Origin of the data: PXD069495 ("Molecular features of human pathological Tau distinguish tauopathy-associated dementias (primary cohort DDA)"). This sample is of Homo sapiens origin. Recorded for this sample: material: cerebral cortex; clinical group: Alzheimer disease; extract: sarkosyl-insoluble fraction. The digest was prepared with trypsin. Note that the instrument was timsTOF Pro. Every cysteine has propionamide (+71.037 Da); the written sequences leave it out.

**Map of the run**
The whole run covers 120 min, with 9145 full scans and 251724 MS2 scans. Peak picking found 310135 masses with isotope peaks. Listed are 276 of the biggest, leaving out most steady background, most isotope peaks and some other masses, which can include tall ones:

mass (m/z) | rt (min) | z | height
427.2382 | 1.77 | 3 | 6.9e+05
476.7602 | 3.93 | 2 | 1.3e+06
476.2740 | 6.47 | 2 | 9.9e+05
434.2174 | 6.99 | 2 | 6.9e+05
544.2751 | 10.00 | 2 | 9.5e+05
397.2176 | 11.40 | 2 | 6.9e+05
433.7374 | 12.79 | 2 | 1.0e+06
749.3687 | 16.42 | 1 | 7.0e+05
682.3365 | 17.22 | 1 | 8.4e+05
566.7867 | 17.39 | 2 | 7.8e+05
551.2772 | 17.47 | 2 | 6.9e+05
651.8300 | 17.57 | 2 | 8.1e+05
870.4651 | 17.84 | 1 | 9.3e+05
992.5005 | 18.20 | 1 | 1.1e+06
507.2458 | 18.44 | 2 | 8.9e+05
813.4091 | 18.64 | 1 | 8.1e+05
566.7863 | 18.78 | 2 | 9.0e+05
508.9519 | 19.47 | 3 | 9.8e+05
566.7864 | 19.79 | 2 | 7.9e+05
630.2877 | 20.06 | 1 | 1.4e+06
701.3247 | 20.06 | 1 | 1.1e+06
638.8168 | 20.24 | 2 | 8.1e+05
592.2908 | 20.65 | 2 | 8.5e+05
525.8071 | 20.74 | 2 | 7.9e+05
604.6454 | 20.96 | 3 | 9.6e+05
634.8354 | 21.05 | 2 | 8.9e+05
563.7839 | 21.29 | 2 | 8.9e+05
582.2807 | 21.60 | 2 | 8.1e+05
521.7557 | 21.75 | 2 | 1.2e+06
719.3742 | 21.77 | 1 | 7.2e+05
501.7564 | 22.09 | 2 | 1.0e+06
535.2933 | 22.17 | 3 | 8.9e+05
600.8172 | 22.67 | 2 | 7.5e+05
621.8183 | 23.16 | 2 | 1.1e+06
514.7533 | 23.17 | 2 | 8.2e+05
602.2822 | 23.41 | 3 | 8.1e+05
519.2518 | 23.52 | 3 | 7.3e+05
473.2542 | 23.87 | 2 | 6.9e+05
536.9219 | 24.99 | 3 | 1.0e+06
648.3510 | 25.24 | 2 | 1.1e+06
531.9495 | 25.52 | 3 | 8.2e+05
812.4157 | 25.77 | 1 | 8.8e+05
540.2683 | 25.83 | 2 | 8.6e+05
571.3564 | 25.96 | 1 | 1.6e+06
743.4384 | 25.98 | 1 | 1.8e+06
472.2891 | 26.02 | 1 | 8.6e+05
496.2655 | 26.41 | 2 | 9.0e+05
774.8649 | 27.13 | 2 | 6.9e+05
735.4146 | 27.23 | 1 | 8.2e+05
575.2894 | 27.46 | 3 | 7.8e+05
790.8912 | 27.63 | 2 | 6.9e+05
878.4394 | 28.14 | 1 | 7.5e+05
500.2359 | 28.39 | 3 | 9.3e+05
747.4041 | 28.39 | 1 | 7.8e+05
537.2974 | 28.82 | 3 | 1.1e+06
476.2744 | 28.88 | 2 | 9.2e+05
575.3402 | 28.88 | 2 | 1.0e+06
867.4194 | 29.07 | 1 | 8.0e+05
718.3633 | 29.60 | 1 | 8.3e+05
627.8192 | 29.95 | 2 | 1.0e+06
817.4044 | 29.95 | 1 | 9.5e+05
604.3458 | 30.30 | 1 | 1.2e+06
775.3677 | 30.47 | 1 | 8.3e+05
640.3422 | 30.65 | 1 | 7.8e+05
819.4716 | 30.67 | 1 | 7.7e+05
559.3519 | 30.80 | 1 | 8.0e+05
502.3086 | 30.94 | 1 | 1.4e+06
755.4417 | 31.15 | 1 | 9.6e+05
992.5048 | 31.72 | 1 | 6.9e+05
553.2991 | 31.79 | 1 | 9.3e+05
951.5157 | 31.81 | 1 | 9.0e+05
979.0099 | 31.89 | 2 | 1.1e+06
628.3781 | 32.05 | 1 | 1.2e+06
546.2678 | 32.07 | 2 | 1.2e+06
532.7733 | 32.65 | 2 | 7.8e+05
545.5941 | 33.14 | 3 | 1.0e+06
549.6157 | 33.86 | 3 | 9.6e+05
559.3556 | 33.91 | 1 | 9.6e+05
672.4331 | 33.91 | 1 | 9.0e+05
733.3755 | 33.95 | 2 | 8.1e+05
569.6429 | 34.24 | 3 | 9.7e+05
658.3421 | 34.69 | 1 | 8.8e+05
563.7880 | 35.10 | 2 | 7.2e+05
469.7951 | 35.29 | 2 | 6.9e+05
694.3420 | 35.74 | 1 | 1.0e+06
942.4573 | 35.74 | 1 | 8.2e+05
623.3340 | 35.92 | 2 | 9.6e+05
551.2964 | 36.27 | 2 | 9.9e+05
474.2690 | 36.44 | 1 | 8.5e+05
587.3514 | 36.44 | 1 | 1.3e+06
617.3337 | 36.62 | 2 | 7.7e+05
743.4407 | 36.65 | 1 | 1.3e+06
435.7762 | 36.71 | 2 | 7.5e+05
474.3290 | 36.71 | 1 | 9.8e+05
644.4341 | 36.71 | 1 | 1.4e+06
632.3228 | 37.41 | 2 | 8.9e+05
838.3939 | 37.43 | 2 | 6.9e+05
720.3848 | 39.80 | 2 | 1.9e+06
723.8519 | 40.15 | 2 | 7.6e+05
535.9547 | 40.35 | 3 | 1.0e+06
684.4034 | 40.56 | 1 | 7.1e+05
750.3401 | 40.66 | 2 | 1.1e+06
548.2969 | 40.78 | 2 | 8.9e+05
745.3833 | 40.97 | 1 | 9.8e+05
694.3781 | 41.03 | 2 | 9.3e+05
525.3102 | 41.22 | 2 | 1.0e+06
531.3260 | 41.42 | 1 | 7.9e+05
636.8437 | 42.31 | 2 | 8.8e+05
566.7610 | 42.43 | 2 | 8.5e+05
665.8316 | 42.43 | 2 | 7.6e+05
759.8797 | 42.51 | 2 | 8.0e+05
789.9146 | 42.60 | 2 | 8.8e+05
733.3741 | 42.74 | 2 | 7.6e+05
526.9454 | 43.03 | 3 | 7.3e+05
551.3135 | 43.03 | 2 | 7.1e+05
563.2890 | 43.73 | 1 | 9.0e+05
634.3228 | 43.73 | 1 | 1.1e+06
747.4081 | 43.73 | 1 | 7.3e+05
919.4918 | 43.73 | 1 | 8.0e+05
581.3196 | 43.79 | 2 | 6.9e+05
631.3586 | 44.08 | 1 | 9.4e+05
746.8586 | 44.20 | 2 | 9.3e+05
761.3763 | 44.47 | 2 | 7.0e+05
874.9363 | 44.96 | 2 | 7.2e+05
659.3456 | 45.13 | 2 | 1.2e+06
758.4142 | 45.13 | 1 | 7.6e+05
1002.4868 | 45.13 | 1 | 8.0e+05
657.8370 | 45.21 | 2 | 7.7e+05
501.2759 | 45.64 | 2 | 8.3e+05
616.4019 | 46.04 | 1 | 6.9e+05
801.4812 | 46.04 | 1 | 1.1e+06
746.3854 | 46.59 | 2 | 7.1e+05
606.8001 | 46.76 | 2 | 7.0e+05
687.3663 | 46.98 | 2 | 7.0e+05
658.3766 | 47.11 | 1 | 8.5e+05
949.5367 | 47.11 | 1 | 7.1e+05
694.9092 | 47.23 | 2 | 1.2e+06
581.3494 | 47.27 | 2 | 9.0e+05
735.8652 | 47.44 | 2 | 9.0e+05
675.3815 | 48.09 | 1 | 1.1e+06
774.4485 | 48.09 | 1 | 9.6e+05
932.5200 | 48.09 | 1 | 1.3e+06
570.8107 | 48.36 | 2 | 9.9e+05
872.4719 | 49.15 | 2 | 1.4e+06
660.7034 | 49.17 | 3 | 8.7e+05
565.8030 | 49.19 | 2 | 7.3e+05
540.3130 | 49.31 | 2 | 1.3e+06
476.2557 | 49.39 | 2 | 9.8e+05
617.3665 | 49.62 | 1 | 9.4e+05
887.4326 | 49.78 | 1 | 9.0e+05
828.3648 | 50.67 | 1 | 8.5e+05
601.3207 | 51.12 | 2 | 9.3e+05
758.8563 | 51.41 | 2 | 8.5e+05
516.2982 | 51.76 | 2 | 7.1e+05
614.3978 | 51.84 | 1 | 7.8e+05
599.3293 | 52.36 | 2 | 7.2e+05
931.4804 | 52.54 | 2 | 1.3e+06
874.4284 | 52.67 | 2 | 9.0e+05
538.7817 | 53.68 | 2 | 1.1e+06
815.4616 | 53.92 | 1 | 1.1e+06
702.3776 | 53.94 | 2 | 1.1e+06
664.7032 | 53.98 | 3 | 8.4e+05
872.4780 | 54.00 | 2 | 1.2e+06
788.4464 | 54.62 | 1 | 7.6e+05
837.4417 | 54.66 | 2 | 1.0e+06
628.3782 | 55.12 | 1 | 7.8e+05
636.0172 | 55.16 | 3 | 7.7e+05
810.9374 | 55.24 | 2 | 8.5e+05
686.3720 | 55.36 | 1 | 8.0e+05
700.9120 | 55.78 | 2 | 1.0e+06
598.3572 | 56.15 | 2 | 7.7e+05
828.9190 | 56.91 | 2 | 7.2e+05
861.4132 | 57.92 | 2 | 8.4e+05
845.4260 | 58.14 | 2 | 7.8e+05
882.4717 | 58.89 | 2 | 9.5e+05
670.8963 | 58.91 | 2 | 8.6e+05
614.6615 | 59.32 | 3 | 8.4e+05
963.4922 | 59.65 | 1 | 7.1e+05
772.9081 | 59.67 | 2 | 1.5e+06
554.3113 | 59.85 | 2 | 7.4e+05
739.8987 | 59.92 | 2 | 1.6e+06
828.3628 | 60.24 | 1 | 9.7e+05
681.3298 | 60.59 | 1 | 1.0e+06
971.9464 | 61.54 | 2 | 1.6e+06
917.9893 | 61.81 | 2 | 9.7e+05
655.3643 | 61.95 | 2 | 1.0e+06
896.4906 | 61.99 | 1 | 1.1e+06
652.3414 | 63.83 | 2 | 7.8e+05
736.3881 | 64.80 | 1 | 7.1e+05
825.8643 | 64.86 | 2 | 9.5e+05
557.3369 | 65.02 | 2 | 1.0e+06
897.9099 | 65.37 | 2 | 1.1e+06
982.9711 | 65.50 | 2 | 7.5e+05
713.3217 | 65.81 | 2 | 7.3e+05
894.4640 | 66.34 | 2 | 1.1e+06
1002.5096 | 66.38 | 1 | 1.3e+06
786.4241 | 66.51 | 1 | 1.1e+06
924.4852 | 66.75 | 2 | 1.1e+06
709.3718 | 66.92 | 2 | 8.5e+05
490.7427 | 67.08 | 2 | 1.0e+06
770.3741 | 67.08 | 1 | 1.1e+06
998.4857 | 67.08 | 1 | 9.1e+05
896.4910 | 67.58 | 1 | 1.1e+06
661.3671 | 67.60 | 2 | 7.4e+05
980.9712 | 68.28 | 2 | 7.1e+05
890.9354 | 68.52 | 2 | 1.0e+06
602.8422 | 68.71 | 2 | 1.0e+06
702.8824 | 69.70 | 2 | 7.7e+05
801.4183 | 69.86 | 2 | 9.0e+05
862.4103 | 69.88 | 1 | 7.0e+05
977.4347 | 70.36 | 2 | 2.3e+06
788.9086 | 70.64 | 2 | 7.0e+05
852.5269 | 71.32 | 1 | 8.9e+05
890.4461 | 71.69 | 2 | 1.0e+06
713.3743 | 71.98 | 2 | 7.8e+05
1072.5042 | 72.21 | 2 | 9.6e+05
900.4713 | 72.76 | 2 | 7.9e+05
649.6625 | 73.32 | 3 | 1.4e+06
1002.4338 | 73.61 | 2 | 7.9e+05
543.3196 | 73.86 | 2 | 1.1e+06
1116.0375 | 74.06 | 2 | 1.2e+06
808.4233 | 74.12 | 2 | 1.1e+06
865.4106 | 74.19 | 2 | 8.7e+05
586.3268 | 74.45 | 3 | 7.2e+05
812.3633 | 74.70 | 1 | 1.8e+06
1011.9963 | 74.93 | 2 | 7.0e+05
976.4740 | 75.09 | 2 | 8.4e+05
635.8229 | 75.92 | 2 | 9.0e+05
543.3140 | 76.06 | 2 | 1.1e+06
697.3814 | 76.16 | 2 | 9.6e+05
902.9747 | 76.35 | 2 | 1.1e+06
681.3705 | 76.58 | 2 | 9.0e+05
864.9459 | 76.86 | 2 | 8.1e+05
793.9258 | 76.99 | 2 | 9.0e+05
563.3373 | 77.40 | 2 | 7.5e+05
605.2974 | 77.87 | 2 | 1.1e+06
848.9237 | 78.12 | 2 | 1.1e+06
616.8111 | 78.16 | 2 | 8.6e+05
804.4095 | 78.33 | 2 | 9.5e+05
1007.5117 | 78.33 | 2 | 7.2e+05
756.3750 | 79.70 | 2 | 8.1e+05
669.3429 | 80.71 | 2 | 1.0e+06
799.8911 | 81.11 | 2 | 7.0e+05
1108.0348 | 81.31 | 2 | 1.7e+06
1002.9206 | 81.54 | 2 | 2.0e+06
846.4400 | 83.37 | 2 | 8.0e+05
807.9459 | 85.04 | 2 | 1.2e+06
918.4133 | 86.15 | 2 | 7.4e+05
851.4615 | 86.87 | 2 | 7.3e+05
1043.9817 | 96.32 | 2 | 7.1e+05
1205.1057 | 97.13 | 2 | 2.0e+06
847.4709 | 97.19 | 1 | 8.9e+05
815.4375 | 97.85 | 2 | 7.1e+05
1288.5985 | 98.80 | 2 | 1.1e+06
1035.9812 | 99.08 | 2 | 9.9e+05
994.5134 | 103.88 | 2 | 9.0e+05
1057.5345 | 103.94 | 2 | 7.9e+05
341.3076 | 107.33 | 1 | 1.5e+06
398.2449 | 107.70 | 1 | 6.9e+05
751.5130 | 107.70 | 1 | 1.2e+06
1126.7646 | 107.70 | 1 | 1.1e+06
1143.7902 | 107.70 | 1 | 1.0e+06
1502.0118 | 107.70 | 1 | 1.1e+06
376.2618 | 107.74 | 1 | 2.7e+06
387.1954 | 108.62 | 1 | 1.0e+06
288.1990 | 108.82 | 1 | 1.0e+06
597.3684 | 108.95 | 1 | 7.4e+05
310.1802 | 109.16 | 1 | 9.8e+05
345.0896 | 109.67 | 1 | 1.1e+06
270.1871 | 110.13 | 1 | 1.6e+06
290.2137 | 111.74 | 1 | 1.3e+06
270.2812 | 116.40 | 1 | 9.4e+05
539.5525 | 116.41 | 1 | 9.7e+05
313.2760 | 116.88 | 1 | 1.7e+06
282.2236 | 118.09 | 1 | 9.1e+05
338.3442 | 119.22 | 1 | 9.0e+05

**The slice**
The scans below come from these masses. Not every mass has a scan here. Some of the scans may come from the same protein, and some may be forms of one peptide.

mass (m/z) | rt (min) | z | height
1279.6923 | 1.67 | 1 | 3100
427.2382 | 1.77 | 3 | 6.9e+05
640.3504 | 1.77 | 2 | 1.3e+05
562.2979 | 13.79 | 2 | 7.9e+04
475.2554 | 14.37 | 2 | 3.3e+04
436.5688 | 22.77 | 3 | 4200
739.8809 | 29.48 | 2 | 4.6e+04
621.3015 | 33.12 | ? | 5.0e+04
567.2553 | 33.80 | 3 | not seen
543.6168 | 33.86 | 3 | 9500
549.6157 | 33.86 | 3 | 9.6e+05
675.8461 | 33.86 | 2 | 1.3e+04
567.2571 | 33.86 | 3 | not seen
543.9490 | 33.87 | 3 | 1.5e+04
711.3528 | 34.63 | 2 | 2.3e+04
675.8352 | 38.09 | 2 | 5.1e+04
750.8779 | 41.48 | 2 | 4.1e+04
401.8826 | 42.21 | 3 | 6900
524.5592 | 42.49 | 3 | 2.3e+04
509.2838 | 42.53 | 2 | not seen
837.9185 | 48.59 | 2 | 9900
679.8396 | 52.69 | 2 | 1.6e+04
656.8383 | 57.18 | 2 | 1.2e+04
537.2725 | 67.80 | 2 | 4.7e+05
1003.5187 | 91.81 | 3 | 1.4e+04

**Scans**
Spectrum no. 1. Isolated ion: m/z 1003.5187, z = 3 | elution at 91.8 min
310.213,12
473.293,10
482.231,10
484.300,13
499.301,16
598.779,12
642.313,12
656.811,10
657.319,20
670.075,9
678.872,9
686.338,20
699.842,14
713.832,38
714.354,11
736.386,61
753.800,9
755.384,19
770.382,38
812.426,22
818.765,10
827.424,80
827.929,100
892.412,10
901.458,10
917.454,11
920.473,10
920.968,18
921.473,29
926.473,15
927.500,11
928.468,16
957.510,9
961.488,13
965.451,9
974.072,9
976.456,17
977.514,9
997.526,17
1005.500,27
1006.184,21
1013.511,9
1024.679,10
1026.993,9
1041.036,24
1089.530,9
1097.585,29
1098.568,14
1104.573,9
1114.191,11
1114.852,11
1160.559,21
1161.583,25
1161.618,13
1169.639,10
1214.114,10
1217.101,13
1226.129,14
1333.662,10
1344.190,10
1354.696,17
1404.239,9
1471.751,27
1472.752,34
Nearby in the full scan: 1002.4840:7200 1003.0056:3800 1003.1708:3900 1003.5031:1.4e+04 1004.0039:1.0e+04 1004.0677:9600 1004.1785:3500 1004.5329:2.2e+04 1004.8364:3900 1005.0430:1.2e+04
Peaks accounted for: [(827.93, "y15^2 M+1"), (827.42, "y15^2"), (770.38, "y14-NH3^2"), (921.47, "y16^2 M+2"), (1097.59, "y19^2"), (1041.04, "y18^2"), (812.43, "y7"), (686.34, "b6"), (920.97, "y16^2 M+1"), (997.53, "precursor-NH3^3"), (1354.70, "b11"), (499.30, "y4"), (1098.57, "b19^2"), (1161.62, "y20^2"), (1217.10, "y21-NH3^2"), (642.31, "PSDVDK internal"), (1333.66, "y23^2"), (920.47, "y16^2")]
Best hit: VELSEQQLQLWPSDVDKLSPTDNLPR selected as M+1
Reliability: 0.80
Competing matches: VELSEQQ(deam)LQLWPSDVDKLSPTDNLPR (prob. 0.05)
From: 2',3'-cyclic-nucleotide 3'-phosphodiesterase (CNP, P09543)

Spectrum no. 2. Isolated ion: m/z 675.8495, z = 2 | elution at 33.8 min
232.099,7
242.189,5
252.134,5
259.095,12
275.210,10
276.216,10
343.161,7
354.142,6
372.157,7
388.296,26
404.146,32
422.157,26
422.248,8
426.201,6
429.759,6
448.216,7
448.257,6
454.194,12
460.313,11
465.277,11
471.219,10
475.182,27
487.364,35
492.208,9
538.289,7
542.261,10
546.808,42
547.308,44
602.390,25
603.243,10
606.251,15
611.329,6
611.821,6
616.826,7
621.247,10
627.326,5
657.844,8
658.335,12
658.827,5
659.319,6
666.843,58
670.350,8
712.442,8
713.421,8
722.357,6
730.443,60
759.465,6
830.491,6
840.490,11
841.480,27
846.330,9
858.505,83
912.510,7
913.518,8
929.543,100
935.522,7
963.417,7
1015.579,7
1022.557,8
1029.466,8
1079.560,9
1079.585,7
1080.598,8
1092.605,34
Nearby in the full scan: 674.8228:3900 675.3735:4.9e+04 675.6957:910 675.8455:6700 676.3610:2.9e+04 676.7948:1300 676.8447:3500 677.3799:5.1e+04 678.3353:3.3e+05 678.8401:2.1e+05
Peaks accounted for: [(929.54, "y8"), (858.51, "y7"), (730.44, "y6"), (666.84, "precursor-H2O^2"), (547.31, "y9^2 M+1"), (546.81, "y9^2"), (487.36, "y4"), (1092.61, "y9"), (404.15, "b3-H2O"), (475.18, "b4-H2O"), (841.48, "y7-NH3"), (422.16, "b3"), (388.30, "y3"), (602.39, "y5"), (259.10, "b2"), (465.28, "y8^2"), (840.49, "y7-H2O"), (471.22, "QQDV internal"), (621.25, "b5"), (603.24, "b5-H2O"), (275.21, "y2"), (846.33, "b7-H2O"), (492.21, "EYAQ internal"), (713.42, "y6-NH3"), (712.44, "y6-H2O"), (913.52, "y8-NH3 M+1"), (343.16, "QDV internal"), (912.51, "y8-NH3"), (538.29, "y9-NH3^2"), (963.42, "b8"), (429.76, "y7^2"), (611.33, "y10^2"), (242.19, "LK internal")]
Best hit: EEYAQQDVLKK
Reliability: 0.99
From: 2',3'-cyclic-nucleotide 3'-phosphodiesterase (CNP, P09543)

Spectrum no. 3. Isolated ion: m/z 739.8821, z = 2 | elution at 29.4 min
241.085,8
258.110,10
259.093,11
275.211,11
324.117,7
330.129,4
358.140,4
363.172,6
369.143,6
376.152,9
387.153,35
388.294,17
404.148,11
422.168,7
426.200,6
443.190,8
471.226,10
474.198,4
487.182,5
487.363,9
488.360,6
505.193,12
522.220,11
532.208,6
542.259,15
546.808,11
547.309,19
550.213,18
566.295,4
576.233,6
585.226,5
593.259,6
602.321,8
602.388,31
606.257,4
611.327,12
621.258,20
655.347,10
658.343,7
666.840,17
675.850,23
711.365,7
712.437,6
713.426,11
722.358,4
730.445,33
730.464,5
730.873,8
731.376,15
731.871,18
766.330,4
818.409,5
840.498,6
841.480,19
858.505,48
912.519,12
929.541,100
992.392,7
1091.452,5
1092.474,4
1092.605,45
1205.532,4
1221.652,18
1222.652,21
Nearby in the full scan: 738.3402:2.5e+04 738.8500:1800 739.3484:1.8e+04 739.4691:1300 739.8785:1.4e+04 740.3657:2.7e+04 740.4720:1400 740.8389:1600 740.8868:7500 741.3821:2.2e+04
Against scan 2, this peptide measures about 128.07 Da heavier. Shared peaks include that scan's y4, y5, y6, y7, y8, y9, y9^2 and y10^2. Shifted by that mass: that scan's b2 to 387.15 (b4 here), b3 to 550.21 (b5 here).
Peaks accounted for: [(929.54, "y8"), (858.51, "y7"), (1092.61, "y9"), (387.15, "b4"), (730.45, "y6"), (602.39, "y5"), (675.85, "y11^2"), (1222.65, "y10 M+1"), (621.26, "b6"), (841.48, "y7-NH3"), (1221.65, "y10"), (550.21, "b5"), (388.29, "y3"), (666.84, "y11-H2O^2"), (731.38, "precursor-NH3^2"), (611.33, "y10^2"), (912.52, "y8-NH3"), (259.09, "EE internal"), (522.22, "a5"), (275.21, "y2"), (713.43, "y6-NH3"), (546.81, "y9^2"), (258.11, "b3"), (487.36, "y4"), (602.32, "y10-H2O^2"), (443.19, "AQQD internal"), (730.87, "precursor-H2O^2"), (711.37, "y12^2"), (992.39, "b9"), (369.14, "b4-H2O"), (532.21, "b5-H2O"), (712.44, "y6-H2O"), (593.26, "a6"), (840.50, "y7-H2O"), (1091.45, "b10"), (330.13, "AEE internal")]
Best hit: GAEEYAQQDVLKK
Reliability: 0.99
From: 2',3'-cyclic-nucleotide 3'-phosphodiesterase (CNP, P09543)

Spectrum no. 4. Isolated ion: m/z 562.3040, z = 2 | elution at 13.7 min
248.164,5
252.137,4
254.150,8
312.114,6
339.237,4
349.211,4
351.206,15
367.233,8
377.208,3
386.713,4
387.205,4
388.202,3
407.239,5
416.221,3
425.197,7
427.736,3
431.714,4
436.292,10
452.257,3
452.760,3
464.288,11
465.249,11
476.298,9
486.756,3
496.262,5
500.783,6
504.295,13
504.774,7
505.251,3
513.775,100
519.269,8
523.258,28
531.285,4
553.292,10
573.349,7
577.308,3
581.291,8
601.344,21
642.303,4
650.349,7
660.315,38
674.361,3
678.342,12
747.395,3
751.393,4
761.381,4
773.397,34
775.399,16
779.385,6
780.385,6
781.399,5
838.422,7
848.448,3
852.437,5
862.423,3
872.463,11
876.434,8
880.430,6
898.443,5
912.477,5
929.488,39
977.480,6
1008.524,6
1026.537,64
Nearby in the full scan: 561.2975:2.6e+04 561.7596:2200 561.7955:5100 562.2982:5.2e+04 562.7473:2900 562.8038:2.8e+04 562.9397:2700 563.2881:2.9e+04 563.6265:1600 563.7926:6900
Peaks accounted for: [(513.78, "y9^2"), (1026.54, "y9"), (929.49, "y8"), (660.32, "y5"), (773.40, "y6"), (523.26, "y4"), (601.34, "b6"), (775.40, "b7"), (351.21, "b4"), (504.30, "PGVLH internal"), (678.34, "PGVLHC internal"), (872.46, "y7"), (464.29, "b5"), (465.25, "y8^2"), (553.29, "precursor-H2O^2"), (436.29, "a5"), (367.23, "PGVL internal"), (254.15, "PGV internal"), (876.43, "b8"), (573.35, "a6"), (504.77, "y9-H2O^2"), (425.20, "LHC internal"), (1008.52, "y9-H2O"), (977.48, "b9"), (312.11, "HC internal"), (407.24, "GVLH internal"), (912.48, "y8-NH3"), (248.16, "y2"), (642.30, "y5-H2O"), (387.21, "y6^2"), (252.14, "b3"), (349.21, "y3"), (747.40, "a7"), (388.20, "b7^2"), (848.45, "a8"), (427.74, "y7-H2O^2"), (505.25, "y4-H2O")]
Best hit: PPGVLHCTTK
Reliability: 0.99
From: 2',3'-cyclic-nucleotide 3'-phosphodiesterase (CNP, P09543)

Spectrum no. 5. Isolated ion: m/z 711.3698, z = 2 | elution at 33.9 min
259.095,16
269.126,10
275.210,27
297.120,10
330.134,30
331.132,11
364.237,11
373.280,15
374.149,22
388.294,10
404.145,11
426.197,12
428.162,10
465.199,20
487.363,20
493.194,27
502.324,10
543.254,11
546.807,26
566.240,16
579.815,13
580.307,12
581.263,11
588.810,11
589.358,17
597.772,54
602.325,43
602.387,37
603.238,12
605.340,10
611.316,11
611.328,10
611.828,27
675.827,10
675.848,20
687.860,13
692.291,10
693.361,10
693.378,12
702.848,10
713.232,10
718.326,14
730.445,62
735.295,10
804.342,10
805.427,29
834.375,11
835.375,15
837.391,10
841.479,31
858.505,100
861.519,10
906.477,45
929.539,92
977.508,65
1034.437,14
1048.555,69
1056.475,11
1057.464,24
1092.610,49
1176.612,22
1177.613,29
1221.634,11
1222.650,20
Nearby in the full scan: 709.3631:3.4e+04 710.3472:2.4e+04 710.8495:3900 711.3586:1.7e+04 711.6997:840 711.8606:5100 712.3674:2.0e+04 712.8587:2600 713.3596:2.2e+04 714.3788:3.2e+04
Compared with scan 3, the neutral mass is about 57.02 Da lighter. The peaks in common include that scan's y6, y7, y8, y9, y9^2, y10, y10^2 and y11^2. Moved by the same mass: that scan's b4 to 330.13 (b3 here), b5 to 493.19 (b4 here), b10 to 1034.44 (b9 here).
Peaks accounted for: [(858.51, "y7"), (929.54, "y8"), (730.45, "y6"), (1092.61, "y9"), (602.33, "y10-H2O^2"), (602.39, "y5"), (841.48, "y7-NH3"), (330.13, "b3"), (493.19, "b4"), (275.21, "y2"), (546.81, "y9^2"), (465.20, "a4"), (487.36, "y4"), (675.85, "y11^2"), (259.10, "EE internal"), (1034.44, "b9"), (1221.63, "y10"), (692.29, "b6"), (388.29, "y3"), (611.33, "y10^2"), (702.85, "precursor-NH3^2")]
Best hit: AEEYAQQDVLKK
Reliability: 0.99
From: 2',3'-cyclic-nucleotide 3'-phosphodiesterase (CNP, P09543)

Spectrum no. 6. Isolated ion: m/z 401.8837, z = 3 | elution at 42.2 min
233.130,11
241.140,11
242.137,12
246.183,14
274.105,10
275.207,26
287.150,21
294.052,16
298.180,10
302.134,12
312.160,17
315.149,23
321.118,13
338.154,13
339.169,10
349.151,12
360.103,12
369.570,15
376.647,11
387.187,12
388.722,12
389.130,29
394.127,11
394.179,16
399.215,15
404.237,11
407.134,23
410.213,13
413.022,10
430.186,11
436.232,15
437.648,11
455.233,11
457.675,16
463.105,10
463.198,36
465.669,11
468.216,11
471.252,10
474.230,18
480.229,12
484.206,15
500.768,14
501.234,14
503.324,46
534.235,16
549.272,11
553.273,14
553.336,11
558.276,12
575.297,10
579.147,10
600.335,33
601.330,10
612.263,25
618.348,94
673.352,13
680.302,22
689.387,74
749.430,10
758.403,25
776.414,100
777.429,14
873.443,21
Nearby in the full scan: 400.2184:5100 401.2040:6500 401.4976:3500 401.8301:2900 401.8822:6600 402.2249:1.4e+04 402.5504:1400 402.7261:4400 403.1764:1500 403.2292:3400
Peaks accounted for: [(776.41, "y7"), (618.35, "y5"), (689.39, "y6"), (503.32, "y4"), (600.34, "y5-H2O"), (389.13, "SADD internal"), (275.21, "y2"), (758.40, "y7-H2O"), (315.15, "b2"), (287.15, "a2"), (500.77, "y9-NH3^2"), (410.21, "b3-H2O"), (387.19, "LSAD internal"), (601.33, "y5-NH3"), (274.11, "SAD internal")]
Best hit: WQLSADDLKK
Reliability: 0.99
From: 2',3'-cyclic-nucleotide 3'-phosphodiesterase (CNP, P09543)

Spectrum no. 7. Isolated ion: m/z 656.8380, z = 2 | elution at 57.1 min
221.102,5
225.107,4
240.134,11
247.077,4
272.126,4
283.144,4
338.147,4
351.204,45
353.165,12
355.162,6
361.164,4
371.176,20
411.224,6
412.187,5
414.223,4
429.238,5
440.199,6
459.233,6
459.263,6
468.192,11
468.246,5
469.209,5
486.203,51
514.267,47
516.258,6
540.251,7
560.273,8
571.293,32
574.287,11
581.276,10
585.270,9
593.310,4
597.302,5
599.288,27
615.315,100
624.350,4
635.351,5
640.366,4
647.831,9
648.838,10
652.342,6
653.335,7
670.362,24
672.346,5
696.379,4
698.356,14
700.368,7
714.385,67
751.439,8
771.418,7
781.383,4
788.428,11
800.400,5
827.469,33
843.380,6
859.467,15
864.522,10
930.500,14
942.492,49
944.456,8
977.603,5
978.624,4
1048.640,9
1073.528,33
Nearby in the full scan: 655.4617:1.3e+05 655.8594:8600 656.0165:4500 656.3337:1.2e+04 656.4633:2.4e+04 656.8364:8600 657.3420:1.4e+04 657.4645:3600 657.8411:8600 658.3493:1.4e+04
Peaks accounted for: [(615.32, "y5"), (714.39, "y6"), (486.20, "b4"), (942.49, "y8"), (514.27, "y4"), (351.20, "y3"), (1073.53, "y9"), (827.47, "y7"), (571.29, "a5"), (599.29, "b5"), (670.36, "a6"), (371.18, "b3"), (698.36, "b6"), (353.17, "b3-H2O"), (240.13, "b2"), (468.19, "b4-H2O"), (581.28, "b5-H2O"), (647.83, "precursor-H2O^2"), (944.46, "b8-H2O"), (429.24, "DLVT internal"), (469.21, "TYFG internal"), (597.30, "y5-H2O"), (412.19, "TYF internal"), (247.08, "MD internal"), (696.38, "y6-H2O")]
Best hit: (pyro)-EKMDLVTYFGK
Reliability: 0.70
From: 2',3'-cyclic-nucleotide 3'-phosphodiesterase (CNP, P09543), if the peptide is right

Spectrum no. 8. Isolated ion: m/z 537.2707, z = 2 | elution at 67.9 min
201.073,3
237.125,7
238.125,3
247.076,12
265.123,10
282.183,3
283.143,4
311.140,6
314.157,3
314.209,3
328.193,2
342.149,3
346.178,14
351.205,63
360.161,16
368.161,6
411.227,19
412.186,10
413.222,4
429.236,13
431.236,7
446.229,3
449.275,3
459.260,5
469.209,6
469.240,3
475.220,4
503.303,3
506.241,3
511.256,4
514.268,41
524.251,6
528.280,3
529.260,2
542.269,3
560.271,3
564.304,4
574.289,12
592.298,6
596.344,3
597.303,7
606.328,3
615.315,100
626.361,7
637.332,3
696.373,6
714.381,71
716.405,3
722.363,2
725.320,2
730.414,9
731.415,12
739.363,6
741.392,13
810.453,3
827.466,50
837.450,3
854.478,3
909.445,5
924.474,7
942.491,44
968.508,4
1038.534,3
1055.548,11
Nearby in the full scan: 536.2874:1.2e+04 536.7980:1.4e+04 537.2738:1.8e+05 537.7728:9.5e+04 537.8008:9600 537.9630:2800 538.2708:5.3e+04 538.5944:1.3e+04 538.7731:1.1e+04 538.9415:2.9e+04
Peaks accounted for: [(615.32, "y5"), (714.38, "y6"), (351.21, "y3"), (827.47, "y7"), (942.49, "y8"), (514.27, "y4"), (360.16, "b3"), (429.24, "DLVT internal"), (247.08, "b2"), (412.19, "TYF internal"), (597.30, "y5-H2O"), (924.47, "y8-H2O"), (311.14, "YF internal"), (368.16, "YFG internal"), (469.21, "TYFG internal"), (696.37, "y6-H2O"), (511.26, "VTYF internal"), (283.14, "YF-CO internal"), (560.27, "b5"), (314.21, "LVT internal"), (342.15, "b3-H2O"), (810.45, "y7-NH3"), (542.27, "b5-H2O")]
Best hit: MDLVTYFGK
Reliability: 0.99
From: 2',3'-cyclic-nucleotide 3'-phosphodiesterase (CNP, P09543)

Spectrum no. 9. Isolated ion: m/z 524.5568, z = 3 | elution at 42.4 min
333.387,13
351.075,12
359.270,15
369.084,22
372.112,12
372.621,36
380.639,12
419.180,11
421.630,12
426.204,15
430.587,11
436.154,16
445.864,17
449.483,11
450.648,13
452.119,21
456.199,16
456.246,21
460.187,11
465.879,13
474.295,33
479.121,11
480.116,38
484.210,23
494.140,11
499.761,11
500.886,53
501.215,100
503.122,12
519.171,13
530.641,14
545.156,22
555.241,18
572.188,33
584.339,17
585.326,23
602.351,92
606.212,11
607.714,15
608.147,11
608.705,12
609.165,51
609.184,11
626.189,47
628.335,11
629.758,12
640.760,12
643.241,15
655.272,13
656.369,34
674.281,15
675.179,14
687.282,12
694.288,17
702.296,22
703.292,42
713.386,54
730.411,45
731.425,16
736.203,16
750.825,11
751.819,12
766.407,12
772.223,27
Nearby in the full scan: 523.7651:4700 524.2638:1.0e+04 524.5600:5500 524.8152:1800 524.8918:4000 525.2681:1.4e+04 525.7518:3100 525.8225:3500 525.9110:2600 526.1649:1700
Peaks accounted for: [(602.35, "y5"), (713.39, "y6-NH3"), (500.89, "y13^3"), (730.41, "y6"), (474.30, "y4"), (585.33, "y5-NH3"), (702.30, "y12^2"), (456.25, "QDVL internal"), (584.34, "y5-H2O"), (359.27, "y3"), (426.20, "b5"), (629.76, "y10-NH3^2"), (750.83, "y13^2"), (608.15, "b6")]
Best hit: APGAEEYAQQDVLK with an iron(III) ion in place of three protons (+52.911 Da); the site is not settled
Reliability: 0.90
From: 2',3'-cyclic-nucleotide 3'-phosphodiesterase (CNP, P09543)

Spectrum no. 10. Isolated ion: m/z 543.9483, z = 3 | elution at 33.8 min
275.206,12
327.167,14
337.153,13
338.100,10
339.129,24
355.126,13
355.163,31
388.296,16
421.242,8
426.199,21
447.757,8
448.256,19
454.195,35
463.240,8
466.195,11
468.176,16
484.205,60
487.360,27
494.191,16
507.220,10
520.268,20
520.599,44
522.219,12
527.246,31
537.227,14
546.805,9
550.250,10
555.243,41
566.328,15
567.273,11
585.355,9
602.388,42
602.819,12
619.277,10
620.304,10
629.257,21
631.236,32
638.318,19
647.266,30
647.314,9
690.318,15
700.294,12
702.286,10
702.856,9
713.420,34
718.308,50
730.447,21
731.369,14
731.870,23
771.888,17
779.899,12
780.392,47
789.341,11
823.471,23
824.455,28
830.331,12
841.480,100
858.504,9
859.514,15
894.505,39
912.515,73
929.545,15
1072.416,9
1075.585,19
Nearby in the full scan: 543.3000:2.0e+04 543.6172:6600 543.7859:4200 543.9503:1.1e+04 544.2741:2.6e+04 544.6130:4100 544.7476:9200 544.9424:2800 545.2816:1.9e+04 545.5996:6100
Compared with scan 3, this peptide measures about 151.07 Da heavier. The peaks in common include scan 3's y2, y3, y4, y5 and y6.
Peaks accounted for: [(841.48, "y7"), (912.52, "y8"), (484.21, "PGAEE internal"), (718.31, "b7"), (602.39, "y5"), (555.24, "b6"), (894.51, "y8-H2O"), (454.20, "Q(-nh3)QDV internal"), (713.42, "y6-NH3"), (355.16, "PGAE internal"), (527.25, "a6"), (647.27, "PGAEEY internal"), (824.46, "y7-NH3"), (487.36, "y4"), (731.87, "y13^2 M+1"), (823.47, "y7-H2O"), (730.45, "y6"), (426.20, "b5"), (520.27, "y14^3"), (448.26, "y8-NH3^2"), (1075.59, "y9"), (388.30, "y3"), (731.37, "y13^2"), (537.23, "b6-H2O"), (355.13, "Q(-nh3)QD internal"), (700.29, "b7-H2O"), (275.21, "y2"), (602.82, "y10^2"), (779.90, "y14^2"), (789.34, "b8"), (585.36, "y5-NH3"), (702.86, "y12^2"), (447.76, "y8-H2O^2"), (421.24, "y7^2")]
Best hit: APGAEEYAQ(-nh3)QDVLKK
Reliability: 0.70
Competing matches: APGAEEYAQQ(-nh3)DVLKK (prob. 0.05)
From: 2',3'-cyclic-nucleotide 3'-phosphodiesterase (CNP, P09543), if the peptide is right

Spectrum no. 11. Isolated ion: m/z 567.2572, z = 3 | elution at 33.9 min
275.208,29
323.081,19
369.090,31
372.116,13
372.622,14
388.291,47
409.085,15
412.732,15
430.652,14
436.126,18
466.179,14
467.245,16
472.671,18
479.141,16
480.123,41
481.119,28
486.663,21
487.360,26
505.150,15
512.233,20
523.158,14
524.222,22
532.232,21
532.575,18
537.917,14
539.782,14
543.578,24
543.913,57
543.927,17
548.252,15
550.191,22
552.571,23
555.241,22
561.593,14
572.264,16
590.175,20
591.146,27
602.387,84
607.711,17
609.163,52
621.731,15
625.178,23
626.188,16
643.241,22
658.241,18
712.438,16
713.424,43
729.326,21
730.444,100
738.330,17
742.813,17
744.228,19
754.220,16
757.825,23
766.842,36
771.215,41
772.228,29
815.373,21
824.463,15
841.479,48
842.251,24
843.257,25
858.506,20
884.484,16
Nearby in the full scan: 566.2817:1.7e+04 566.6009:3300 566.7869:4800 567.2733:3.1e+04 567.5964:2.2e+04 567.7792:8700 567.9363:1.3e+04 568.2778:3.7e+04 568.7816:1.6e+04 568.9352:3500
Against scan 9, the neutral mass is about 128.10 Da heavier. Shifted by that mass, divided by the ion's charge: that scan's y3 to 487.36 (y4 here), y4 to 602.39 (y5 here), y5 to 730.44 (y6 here), y6 to 858.51 (y7 here), y13^3 to 543.58 (y14^3 here).
Peaks accounted for: [(730.44, "y6"), (602.39, "y5"), (841.48, "y7-NH3"), (388.29, "y3"), (713.42, "y6-NH3"), (771.22, "b7"), (275.21, "y2"), (487.36, "y4"), (843.26, "b8 M+1"), (842.25, "b8"), (543.58, "y14^3"), (757.83, "y13-NH3^2"), (858.51, "y7"), (712.44, "y6-H2O")]
Best hit: APGAEEYAQQDVLKK with an iron(III) ion in place of three protons (+52.911 Da); the site is not settled
Reliability: 0.90
From: 2',3'-cyclic-nucleotide 3'-phosphodiesterase (CNP, P09543)

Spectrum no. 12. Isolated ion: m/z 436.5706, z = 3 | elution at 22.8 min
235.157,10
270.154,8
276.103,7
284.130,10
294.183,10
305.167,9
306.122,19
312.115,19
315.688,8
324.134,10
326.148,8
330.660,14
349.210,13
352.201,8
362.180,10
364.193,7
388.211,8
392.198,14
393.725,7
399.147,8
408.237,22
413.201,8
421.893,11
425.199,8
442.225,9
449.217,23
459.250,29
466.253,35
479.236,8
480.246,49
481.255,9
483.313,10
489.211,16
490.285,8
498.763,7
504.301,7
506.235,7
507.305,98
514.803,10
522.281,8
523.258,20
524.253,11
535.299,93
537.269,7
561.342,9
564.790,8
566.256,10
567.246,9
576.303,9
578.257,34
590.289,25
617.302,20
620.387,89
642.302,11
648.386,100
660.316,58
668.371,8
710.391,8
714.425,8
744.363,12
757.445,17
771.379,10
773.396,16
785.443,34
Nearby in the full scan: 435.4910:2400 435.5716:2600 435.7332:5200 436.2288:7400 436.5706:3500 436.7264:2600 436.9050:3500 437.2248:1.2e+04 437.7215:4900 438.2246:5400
Peaks accounted for: none
Best hit: no peptide assigned

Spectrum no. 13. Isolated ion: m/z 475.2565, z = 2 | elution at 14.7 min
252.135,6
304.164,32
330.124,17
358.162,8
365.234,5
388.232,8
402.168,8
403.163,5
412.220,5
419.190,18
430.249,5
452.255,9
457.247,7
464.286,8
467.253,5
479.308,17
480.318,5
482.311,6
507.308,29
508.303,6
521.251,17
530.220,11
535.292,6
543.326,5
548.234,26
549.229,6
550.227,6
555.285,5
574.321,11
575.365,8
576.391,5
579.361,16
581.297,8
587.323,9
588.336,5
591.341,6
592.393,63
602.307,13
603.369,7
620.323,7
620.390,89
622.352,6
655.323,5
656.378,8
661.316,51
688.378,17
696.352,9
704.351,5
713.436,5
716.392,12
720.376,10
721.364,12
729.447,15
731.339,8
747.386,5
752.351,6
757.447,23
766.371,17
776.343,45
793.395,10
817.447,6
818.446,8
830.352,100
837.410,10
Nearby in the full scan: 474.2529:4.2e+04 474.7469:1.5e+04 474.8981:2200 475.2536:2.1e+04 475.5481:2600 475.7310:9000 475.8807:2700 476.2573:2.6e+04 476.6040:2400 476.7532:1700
Peaks accounted for: [(620.39, "b6"), (592.39, "a6"), (507.31, "b5"), (757.45, "b7"), (479.31, "a5"), (330.12, "y2"), (696.35, "y6"), (603.37, "b6-NH3")]
Best hit: RPPGVLHC
Reliability: 0.98
From: 2',3'-cyclic-nucleotide 3'-phosphodiesterase (CNP, P09543)

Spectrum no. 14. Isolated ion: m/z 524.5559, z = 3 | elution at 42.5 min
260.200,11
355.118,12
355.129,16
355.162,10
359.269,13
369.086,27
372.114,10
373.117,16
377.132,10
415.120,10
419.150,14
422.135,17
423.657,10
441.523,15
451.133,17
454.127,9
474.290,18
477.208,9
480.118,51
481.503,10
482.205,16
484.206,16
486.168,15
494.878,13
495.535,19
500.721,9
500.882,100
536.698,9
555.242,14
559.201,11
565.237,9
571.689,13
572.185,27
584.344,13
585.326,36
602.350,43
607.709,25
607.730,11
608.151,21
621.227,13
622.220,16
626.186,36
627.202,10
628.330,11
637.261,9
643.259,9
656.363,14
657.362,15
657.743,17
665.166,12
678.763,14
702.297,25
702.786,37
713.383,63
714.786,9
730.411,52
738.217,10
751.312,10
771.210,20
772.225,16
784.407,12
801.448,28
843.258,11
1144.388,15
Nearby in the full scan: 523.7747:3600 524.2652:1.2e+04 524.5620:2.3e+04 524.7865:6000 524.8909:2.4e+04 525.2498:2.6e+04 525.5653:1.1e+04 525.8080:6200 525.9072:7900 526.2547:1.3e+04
The same precursor as scan 9 and at about the same time. A modification may sit on another residue here, which would move the fragments between the two sites. Recurring here: scan 9's b6, y3, y4, y5, y6, y12^2 and y13^3.
Peaks accounted for: [(500.88, "y13^3"), (713.38, "y6-NH3"), (730.41, "y6"), (602.35, "y5"), (585.33, "y5-NH3"), (801.45, "y7"), (702.30, "y12^2"), (608.15, "b6"), (771.21, "b7"), (474.29, "y4"), (584.34, "y5-H2O"), (359.27, "y3"), (784.41, "y7-NH3"), (260.20, "y2")]
Best hit: APGAEEYAQQDVLK with an iron(III) ion in place of three protons (+52.911 Da) (unlocalised)
Reliability: 0.90
From: 2',3'-cyclic-nucleotide 3'-phosphodiesterase (CNP, P09543)

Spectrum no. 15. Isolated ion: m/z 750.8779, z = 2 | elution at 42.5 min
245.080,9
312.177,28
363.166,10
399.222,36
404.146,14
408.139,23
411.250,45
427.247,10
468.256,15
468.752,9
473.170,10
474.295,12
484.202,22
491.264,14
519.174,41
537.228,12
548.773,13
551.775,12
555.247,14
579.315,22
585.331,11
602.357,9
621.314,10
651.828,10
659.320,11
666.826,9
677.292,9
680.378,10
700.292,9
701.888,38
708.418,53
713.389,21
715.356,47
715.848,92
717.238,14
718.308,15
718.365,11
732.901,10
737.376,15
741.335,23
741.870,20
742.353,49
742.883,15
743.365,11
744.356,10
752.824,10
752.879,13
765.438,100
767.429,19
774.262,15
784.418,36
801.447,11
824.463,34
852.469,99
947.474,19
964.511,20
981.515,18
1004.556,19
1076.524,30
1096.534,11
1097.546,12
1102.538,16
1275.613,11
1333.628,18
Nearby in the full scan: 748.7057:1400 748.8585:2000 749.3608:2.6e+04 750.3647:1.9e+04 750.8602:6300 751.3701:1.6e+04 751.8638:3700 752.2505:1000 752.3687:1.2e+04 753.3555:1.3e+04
Relative to scan 14, the neutral mass is about 70.90 Da lighter. The peaks in common include scan 14's y4, y5 and y7. Moved by the same mass: scan 14's b7 to 700.29.
Peaks accounted for: [(742.35, "precursor-NH3^2"), (715.36, "y13^2"), (784.42, "y7-NH3"), (1076.52, "y9-NH3"), (713.39, "y6-NH3"), (741.87, "precursor-H2O^2"), (964.51, "y8"), (947.47, "y8-NH3"), (404.15, "E(-h2o)EY internal"), (537.23, "b6"), (474.30, "y4"), (801.45, "y7"), (1275.61, "y11"), (585.33, "y5-NH3"), (363.17, "YAQ internal"), (700.29, "b7"), (666.83, "y12^2"), (602.36, "y5")]
Best hit: APGAE(-h2o)EYAQQDVLK
Reliability: 0.60
Competing matches: APGAEE(-h2o)YAQQDVLK (prob. 0.25)
From: 2',3'-cyclic-nucleotide 3'-phosphodiesterase (CNP, P09543)

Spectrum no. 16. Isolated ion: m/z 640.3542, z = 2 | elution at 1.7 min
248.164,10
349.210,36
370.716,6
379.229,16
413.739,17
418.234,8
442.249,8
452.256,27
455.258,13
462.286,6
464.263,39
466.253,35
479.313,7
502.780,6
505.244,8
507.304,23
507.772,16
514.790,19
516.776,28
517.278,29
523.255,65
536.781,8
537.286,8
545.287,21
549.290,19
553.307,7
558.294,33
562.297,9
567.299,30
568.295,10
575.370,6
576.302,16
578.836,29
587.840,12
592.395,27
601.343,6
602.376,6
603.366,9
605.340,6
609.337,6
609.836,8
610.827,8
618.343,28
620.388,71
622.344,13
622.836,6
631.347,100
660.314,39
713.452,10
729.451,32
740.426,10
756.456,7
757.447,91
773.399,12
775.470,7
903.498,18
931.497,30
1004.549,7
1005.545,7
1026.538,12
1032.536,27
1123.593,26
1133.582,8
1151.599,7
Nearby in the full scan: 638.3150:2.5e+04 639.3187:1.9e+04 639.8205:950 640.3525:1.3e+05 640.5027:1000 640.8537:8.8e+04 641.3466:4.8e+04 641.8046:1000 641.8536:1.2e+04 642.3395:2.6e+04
Relative to scan 4, the neutral mass is about 156.10 Da heavier. The peaks in common include that scan's y2, y3, y4, y5, y6 and y9. Moved by the same mass, divided by the ion's charge: that scan's b4 to 507.30 (b5 here), b5 to 620.39 (b6 here), b6 to 757.45 (b7 here), b7 to 931.50 (b8 here), b7^2 to 466.25 (b8^2 here).
Peaks accounted for: [(631.35, "precursor-H2O^2"), (757.45, "b7"), (620.39, "b6"), (523.26, "y4"), (660.31, "y5"), (349.21, "y3"), (466.25, "b8^2"), (558.29, "b10-H2O^2"), (729.45, "a7"), (931.50, "b8"), (567.30, "b10^2"), (517.28, "b9^2 M+1"), (516.78, "b9^2"), (592.40, "a6"), (1032.54, "b9"), (1123.59, "y10"), (507.30, "b5"), (903.50, "a8"), (379.23, "b7^2"), (507.77, "b9-H2O^2"), (1026.54, "y9"), (773.40, "y6"), (248.16, "y2"), (740.43, "b7-NH3"), (603.37, "b6-NH3"), (562.30, "y10^2"), (1133.58, "b10"), (505.24, "y4-H2O"), (479.31, "a5"), (1005.55, "a9 M+1"), (1004.55, "a9"), (602.38, "b6-H2O"), (370.72, "b7-NH3^2"), (601.34, "PPGVLH internal")]
Best hit: RPPGVLHCTTK
Reliability: 0.99
From: 2',3'-cyclic-nucleotide 3'-phosphodiesterase (CNP, P09543)

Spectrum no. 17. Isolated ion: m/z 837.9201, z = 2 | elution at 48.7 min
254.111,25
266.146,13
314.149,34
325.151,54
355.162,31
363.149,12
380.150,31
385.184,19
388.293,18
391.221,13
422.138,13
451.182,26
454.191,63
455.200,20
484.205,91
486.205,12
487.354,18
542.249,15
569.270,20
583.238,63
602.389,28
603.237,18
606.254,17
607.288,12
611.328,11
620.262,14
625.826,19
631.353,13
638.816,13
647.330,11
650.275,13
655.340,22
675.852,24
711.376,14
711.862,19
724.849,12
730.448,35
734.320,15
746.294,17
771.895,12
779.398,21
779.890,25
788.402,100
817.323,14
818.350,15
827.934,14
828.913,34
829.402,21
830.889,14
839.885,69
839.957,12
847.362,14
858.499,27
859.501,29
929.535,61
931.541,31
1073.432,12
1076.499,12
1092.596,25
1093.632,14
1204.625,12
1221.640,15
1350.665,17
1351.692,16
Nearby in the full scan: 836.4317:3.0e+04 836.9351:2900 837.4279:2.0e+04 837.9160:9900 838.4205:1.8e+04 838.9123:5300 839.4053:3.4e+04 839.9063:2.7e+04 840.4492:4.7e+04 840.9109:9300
Relative to scan 11, the neutral mass is about 24.92 Da lighter. The peaks in common include that scan's y3, y4, y5, y6 and y7. Shifted by that mass: that scan's b7 to 746.29, b8 to 817.32.
Peaks accounted for: [(788.40, "y14^2"), (484.21, "PGAEE internal"), (583.24, "b6"), (454.19, "b5"), (929.54, "y8"), (325.15, "b4"), (730.45, "y6"), (828.91, "precursor-H2O^2"), (355.16, "PGAE internal"), (859.50, "y7 M+1"), (602.39, "y5"), (858.50, "y7"), (1092.60, "y9"), (779.89, "y14-NH3^2"), (254.11, "b3"), (675.85, "y11^2"), (829.40, "precursor-NH3^2"), (779.40, "y14-H2O^2"), (487.35, "y4"), (388.29, "y3"), (746.29, "b7"), (1350.67, "y11"), (1221.64, "y10"), (711.38, "y12^2"), (817.32, "b8"), (1073.43, "b10"), (1204.63, "y10-NH3"), (611.33, "y10^2")]
Best hit: (fo)-APGAEEYAQQDVLKK
Reliability: 0.90
From: 2',3'-cyclic-nucleotide 3'-phosphodiesterase (CNP, P09543)

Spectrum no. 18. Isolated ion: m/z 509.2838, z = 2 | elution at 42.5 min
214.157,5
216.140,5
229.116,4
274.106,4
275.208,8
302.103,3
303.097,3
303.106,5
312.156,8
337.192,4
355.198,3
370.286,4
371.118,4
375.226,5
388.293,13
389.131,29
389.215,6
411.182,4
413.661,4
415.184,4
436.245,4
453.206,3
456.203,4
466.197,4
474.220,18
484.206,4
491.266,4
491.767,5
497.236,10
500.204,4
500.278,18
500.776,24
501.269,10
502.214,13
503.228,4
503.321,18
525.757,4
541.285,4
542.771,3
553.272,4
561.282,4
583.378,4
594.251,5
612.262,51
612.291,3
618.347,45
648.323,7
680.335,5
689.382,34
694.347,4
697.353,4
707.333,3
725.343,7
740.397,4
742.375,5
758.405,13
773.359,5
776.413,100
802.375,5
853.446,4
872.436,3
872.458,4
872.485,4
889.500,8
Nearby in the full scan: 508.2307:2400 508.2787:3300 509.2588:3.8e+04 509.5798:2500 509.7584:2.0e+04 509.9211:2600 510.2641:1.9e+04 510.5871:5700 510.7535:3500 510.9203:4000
Against scan 6, this peptide measures about 186.08 Da lighter. Recurring here: scan 6's y2, y4, y5, y6 and y7.
Peaks accounted for: [(776.41, "y7"), (612.26, "b6-H2O"), (618.35, "y5"), (689.38, "y6"), (389.13, "SADD internal"), (500.78, "precursor-NH3^2"), (503.32, "y4"), (500.28, "precursor-H2O^2"), (388.29, "y3"), (758.41, "y7-H2O"), (497.24, "b5-H2O"), (312.16, "b3-NH3"), (889.50, "y8"), (275.21, "y2"), (725.34, "b7-H2O"), (214.16, "a2"), (274.11, "SAD internal"), (415.18, "ADDL internal"), (853.45, "b8-H2O"), (229.12, "DL internal"), (436.25, "y8-H2O^2"), (872.49, "y8-NH3")]
Best hit: QLSADDLKK
Reliability: 0.99
From: 2',3'-cyclic-nucleotide 3'-phosphodiesterase (CNP, P09543)

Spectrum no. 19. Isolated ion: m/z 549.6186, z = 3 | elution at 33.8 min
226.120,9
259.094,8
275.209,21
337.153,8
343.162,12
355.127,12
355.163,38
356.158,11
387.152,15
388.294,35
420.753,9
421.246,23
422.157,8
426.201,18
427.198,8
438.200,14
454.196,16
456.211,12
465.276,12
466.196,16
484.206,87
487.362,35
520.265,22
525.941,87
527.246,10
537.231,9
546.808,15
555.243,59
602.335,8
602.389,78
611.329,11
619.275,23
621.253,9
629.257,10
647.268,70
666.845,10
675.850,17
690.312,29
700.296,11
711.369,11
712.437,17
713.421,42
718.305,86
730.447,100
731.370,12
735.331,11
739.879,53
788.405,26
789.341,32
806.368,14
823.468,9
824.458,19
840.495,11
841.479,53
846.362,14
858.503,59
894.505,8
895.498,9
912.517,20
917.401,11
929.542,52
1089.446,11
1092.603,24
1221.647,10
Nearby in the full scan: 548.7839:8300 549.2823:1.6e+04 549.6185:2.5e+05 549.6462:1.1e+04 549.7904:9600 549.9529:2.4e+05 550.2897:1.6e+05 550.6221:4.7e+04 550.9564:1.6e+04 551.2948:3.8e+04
Compared with scan 17, this peptide measures about 27.99 Da lighter. Shared peaks include scan 17's y7, y8, y9, y10, y10^2, y11^2, y12^2 and y14^2. Moved by the same mass: scan 17's b3 to 226.12, b5 to 426.20, b6 to 555.24, b7 to 718.31, b8 to 789.34.
Peaks accounted for: [(730.45, "y6"), (525.94, "y14^3"), (484.21, "PGAEE internal"), (718.31, "b7"), (602.39, "y5"), (647.27, "PGAEEY internal"), (858.50, "y7"), (555.24, "b6"), (841.48, "y7-NH3"), (739.88, "y13^2"), (929.54, "y8"), (713.42, "y6-NH3"), (355.16, "PGAE internal"), (487.36, "y4"), (388.29, "y3"), (789.34, "b8"), (690.31, "a7"), (788.41, "y14^2"), (1092.60, "y9"), (421.25, "y7-NH3^2"), (275.21, "y2"), (912.52, "y8-NH3"), (426.20, "b5"), (712.44, "y6-H2O"), (675.85, "y11^2"), (546.81, "y9^2"), (387.15, "GAEE internal"), (465.28, "y8^2"), (343.16, "QDV internal"), (731.37, "y13-NH3^2"), (917.40, "b9"), (700.30, "b7-H2O"), (711.37, "y12^2"), (611.33, "y10^2"), (840.50, "y7-H2O"), (527.25, "a6"), (1221.65, "y10"), (666.85, "y11-H2O^2"), (537.23, "b6-H2O"), (420.75, "y7-H2O^2"), (226.12, "b3"), (259.09, "EE internal"), (422.16, "EEY internal")]
Best hit: APGAEEYAQQDVLKK
Reliability: 0.99
From: 2',3'-cyclic-nucleotide 3'-phosphodiesterase (CNP, P09543)

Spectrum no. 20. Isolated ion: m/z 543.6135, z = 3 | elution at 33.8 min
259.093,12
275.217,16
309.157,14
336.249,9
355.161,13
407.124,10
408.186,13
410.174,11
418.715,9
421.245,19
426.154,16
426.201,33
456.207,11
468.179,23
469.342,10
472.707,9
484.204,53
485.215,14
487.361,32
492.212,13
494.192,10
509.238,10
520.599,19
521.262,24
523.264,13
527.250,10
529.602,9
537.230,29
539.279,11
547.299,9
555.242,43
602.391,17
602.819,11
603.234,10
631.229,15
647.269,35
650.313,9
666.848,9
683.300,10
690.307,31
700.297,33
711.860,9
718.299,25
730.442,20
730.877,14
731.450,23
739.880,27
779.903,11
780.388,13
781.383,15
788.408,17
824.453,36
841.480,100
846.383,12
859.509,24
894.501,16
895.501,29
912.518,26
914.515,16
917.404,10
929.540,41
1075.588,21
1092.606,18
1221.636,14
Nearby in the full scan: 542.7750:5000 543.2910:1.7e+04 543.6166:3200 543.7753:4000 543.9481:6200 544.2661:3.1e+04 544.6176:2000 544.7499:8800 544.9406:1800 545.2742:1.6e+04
Peaks accounted for: none
Best hit: unassigned

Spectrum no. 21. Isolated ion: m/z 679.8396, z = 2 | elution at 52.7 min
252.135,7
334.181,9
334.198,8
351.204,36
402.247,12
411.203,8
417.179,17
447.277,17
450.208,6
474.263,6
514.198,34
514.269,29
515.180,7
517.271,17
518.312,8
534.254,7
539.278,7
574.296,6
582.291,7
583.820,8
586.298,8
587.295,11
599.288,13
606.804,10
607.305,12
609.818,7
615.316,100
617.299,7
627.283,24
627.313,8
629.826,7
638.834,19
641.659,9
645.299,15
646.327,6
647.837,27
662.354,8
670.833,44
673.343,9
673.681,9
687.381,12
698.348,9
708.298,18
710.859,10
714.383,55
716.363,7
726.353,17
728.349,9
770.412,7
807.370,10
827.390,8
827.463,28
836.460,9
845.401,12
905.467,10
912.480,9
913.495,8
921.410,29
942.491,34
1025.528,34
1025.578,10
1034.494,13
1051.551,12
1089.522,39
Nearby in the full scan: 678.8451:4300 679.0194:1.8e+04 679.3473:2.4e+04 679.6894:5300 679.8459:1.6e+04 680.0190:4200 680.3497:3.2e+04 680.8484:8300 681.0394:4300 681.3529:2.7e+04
Relative to scan 8, the neutral mass is about 285.14 Da heavier. Shared peaks include that scan's y3, y4, y5, y6, y7 and y8. Moved by the same mass: scan 8's b3 to 645.30 (b5 here), b5 to 845.40 (b7 here).
Peaks accounted for: [(615.32, "y5"), (714.38, "y6"), (670.83, "precursor-H2O^2"), (351.20, "y3"), (942.49, "y8"), (514.20, "b4-H2O"), (514.27, "y4"), (827.46, "y7"), (627.28, "b5-H2O"), (417.18, "b3"), (726.35, "b6-H2O"), (645.30, "b5"), (845.40, "b7"), (334.18, "y3-NH3"), (827.39, "b7-H2O"), (515.18, "b4-NH3"), (617.30, "a5")]
Best hit: (fo)-EKMDLVTYFGK
Reliability: 0.55
Competing matches: EK(fo)MDLVTYFGK (prob. 0.30)
From: 2',3'-cyclic-nucleotide 3'-phosphodiesterase (CNP, P09543), if the peptide is right

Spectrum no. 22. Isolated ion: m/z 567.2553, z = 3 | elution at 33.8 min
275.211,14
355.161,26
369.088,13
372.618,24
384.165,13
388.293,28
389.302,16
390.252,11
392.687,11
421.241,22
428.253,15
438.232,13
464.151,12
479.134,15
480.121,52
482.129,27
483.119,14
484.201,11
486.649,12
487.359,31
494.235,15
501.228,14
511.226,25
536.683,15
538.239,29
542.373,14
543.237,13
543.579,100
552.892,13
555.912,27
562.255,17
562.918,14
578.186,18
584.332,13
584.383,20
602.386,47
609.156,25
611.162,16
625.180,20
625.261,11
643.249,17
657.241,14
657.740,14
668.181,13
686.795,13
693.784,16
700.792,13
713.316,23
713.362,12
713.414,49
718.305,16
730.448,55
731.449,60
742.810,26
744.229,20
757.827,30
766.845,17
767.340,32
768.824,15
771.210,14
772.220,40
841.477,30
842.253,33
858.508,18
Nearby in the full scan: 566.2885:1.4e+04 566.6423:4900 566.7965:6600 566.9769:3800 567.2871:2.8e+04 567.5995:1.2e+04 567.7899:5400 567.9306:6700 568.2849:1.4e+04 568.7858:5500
Same precursor as scan 11 and at about the same time. A modification may sit on another residue here, which would move the fragments between the two sites. The peaks in common include scan 11's b8, y2, y3, y4, y5, y6, y7 and y14^3.
Peaks accounted for: [(543.58, "y14^3"), (730.45, "y6"), (713.41, "y6-NH3"), (602.39, "y5"), (842.25, "b8"), (487.36, "y4"), (841.48, "y7-NH3"), (757.83, "y13-NH3^2"), (388.29, "y3"), (355.16, "PGAE internal"), (511.23, "y13^3"), (421.24, "y7-NH3^2"), (584.38, "y5-H2O"), (858.51, "y7"), (693.78, "y11-NH3^2"), (768.82, "b14-NH3^2"), (771.21, "b7"), (275.21, "y2")]
Best hit: APGAEEYAQQDVLKK with an iron(III) ion in place of three protons (+52.911 Da) (unlocalised)
Reliability: 0.90
From: 2',3'-cyclic-nucleotide 3'-phosphodiesterase (CNP, P09543)

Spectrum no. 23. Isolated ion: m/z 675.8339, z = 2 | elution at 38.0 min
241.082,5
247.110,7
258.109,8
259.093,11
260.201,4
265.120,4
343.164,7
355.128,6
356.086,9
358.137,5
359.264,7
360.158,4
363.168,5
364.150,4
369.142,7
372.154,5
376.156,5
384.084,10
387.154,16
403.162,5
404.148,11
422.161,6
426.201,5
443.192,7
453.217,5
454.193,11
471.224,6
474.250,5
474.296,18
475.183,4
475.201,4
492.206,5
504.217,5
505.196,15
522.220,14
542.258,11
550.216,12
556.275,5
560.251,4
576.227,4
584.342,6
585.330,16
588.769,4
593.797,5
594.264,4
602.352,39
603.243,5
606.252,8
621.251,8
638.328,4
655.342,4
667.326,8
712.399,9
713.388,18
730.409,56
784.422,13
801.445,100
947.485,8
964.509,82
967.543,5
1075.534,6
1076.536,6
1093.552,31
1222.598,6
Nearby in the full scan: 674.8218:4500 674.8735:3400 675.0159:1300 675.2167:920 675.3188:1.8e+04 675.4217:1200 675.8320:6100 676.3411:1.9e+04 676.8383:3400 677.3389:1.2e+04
Relative to scan 3, the neutral mass is about 128.10 Da lighter. Recurring here: scan 3's b3, b4, b5 and b6. Moved by the same mass: scan 3's y3 to 260.20 (y2 here), y4 to 359.26 (y3 here), y5 to 474.30 (y4 here), y6 to 602.35 (y5 here), y7 to 730.41 (y6 here).
Peaks accounted for: [(801.45, "y7"), (964.51, "y8"), (730.41, "y6"), (602.35, "y5"), (1093.55, "y9"), (713.39, "y6-NH3"), (474.30, "y4"), (387.15, "b4"), (585.33, "y5-NH3"), (522.22, "a5"), (784.42, "y7-NH3"), (550.22, "b5"), (259.09, "EE internal"), (712.40, "y6-H2O"), (947.49, "y8-NH3"), (621.25, "b6"), (258.11, "b3"), (667.33, "precursor-NH3^2"), (343.16, "QDV internal"), (369.14, "b4-H2O"), (359.26, "y3"), (443.19, "AQQD internal"), (1076.54, "y9-NH3"), (1222.60, "y10"), (471.22, "QQDV internal"), (1075.53, "y9-H2O"), (584.34, "y5-H2O"), (474.25, "y8-NH3^2"), (241.08, "EE-H2O internal"), (603.24, "b6-H2O"), (363.17, "YAQ internal"), (492.21, "EYAQ internal"), (372.15, "QQD internal"), (260.20, "y2"), (364.15, "EYA internal")]
Best hit: GAEEYAQQDVLK
Reliability: 0.99
From: 2',3'-cyclic-nucleotide 3'-phosphodiesterase (CNP, P09543)

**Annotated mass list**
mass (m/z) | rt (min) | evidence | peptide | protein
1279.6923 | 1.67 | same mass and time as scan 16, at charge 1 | RPPGVLHCTTK | CNP
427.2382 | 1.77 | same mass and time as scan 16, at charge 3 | RPPGVLHCTTK | CNP
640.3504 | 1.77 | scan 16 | RPPGVLHCTTK | CNP
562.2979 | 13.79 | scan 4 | PPGVLHCTTK | CNP
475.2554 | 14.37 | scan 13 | RPPGVLHC | CNP
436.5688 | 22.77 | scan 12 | unknown | -
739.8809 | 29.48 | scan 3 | GAEEYAQQDVLKK | CNP
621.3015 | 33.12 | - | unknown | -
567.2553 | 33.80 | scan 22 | APGAEEYAQQDVLKK with an iron(III) ion in place of three protons (+52.911 Da) (unlocalised) | CNP
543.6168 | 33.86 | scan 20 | unknown | -
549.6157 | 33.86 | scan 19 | APGAEEYAQQDVLKK | CNP
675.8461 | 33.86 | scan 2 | EEYAQQDVLKK | CNP
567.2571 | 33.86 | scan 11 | APGAEEYAQQDVLKK with an iron(III) ion in place of three protons (+52.911 Da); the site is not settled | CNP
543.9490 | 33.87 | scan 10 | APGAEEYAQ(-nh3)QDVLKK (uncertain) | CNP, if the peptide is right
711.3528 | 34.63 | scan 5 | AEEYAQQDVLKK | CNP
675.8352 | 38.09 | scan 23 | GAEEYAQQDVLK | CNP
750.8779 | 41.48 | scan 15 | APGAE(-h2o)EYAQQDVLK (site uncertain) | CNP
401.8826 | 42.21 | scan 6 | WQLSADDLKK | CNP
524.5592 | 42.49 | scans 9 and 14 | APGAEEYAQQDVLK, carrying an iron(III) ion in place of three protons (+52.911 Da) at an undetermined site | CNP
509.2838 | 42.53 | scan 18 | QLSADDLKK | CNP
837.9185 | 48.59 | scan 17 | (fo)-APGAEEYAQQDVLKK | CNP
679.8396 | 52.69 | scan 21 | (fo)-EKMDLVTYFGK (uncertain) | CNP, if the peptide is right
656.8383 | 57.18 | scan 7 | (pyro)-EKMDLVTYFGK (uncertain) | CNP, if the peptide is right
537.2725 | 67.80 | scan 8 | MDLVTYFGK | CNP
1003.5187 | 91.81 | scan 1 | VELSEQQLQLWPSDVDKLSPTDNLPR selected as M+1 (uncertain) | CNP

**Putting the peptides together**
- Scans 1, 2, 3, 4, 5, 6, 8, 9, 11, 13, 14, 15, 16, 17, 18, 19, 22 and 23: 13 peptides of 2',3'-cyclic-nucleotide 3'-phosphodiesterase (CNP, P09543). These scans cover residues 167-176, 236-255, 262-276 and 300-325 of its 421 residues. Scans 7, 10 and 21 may belong here too.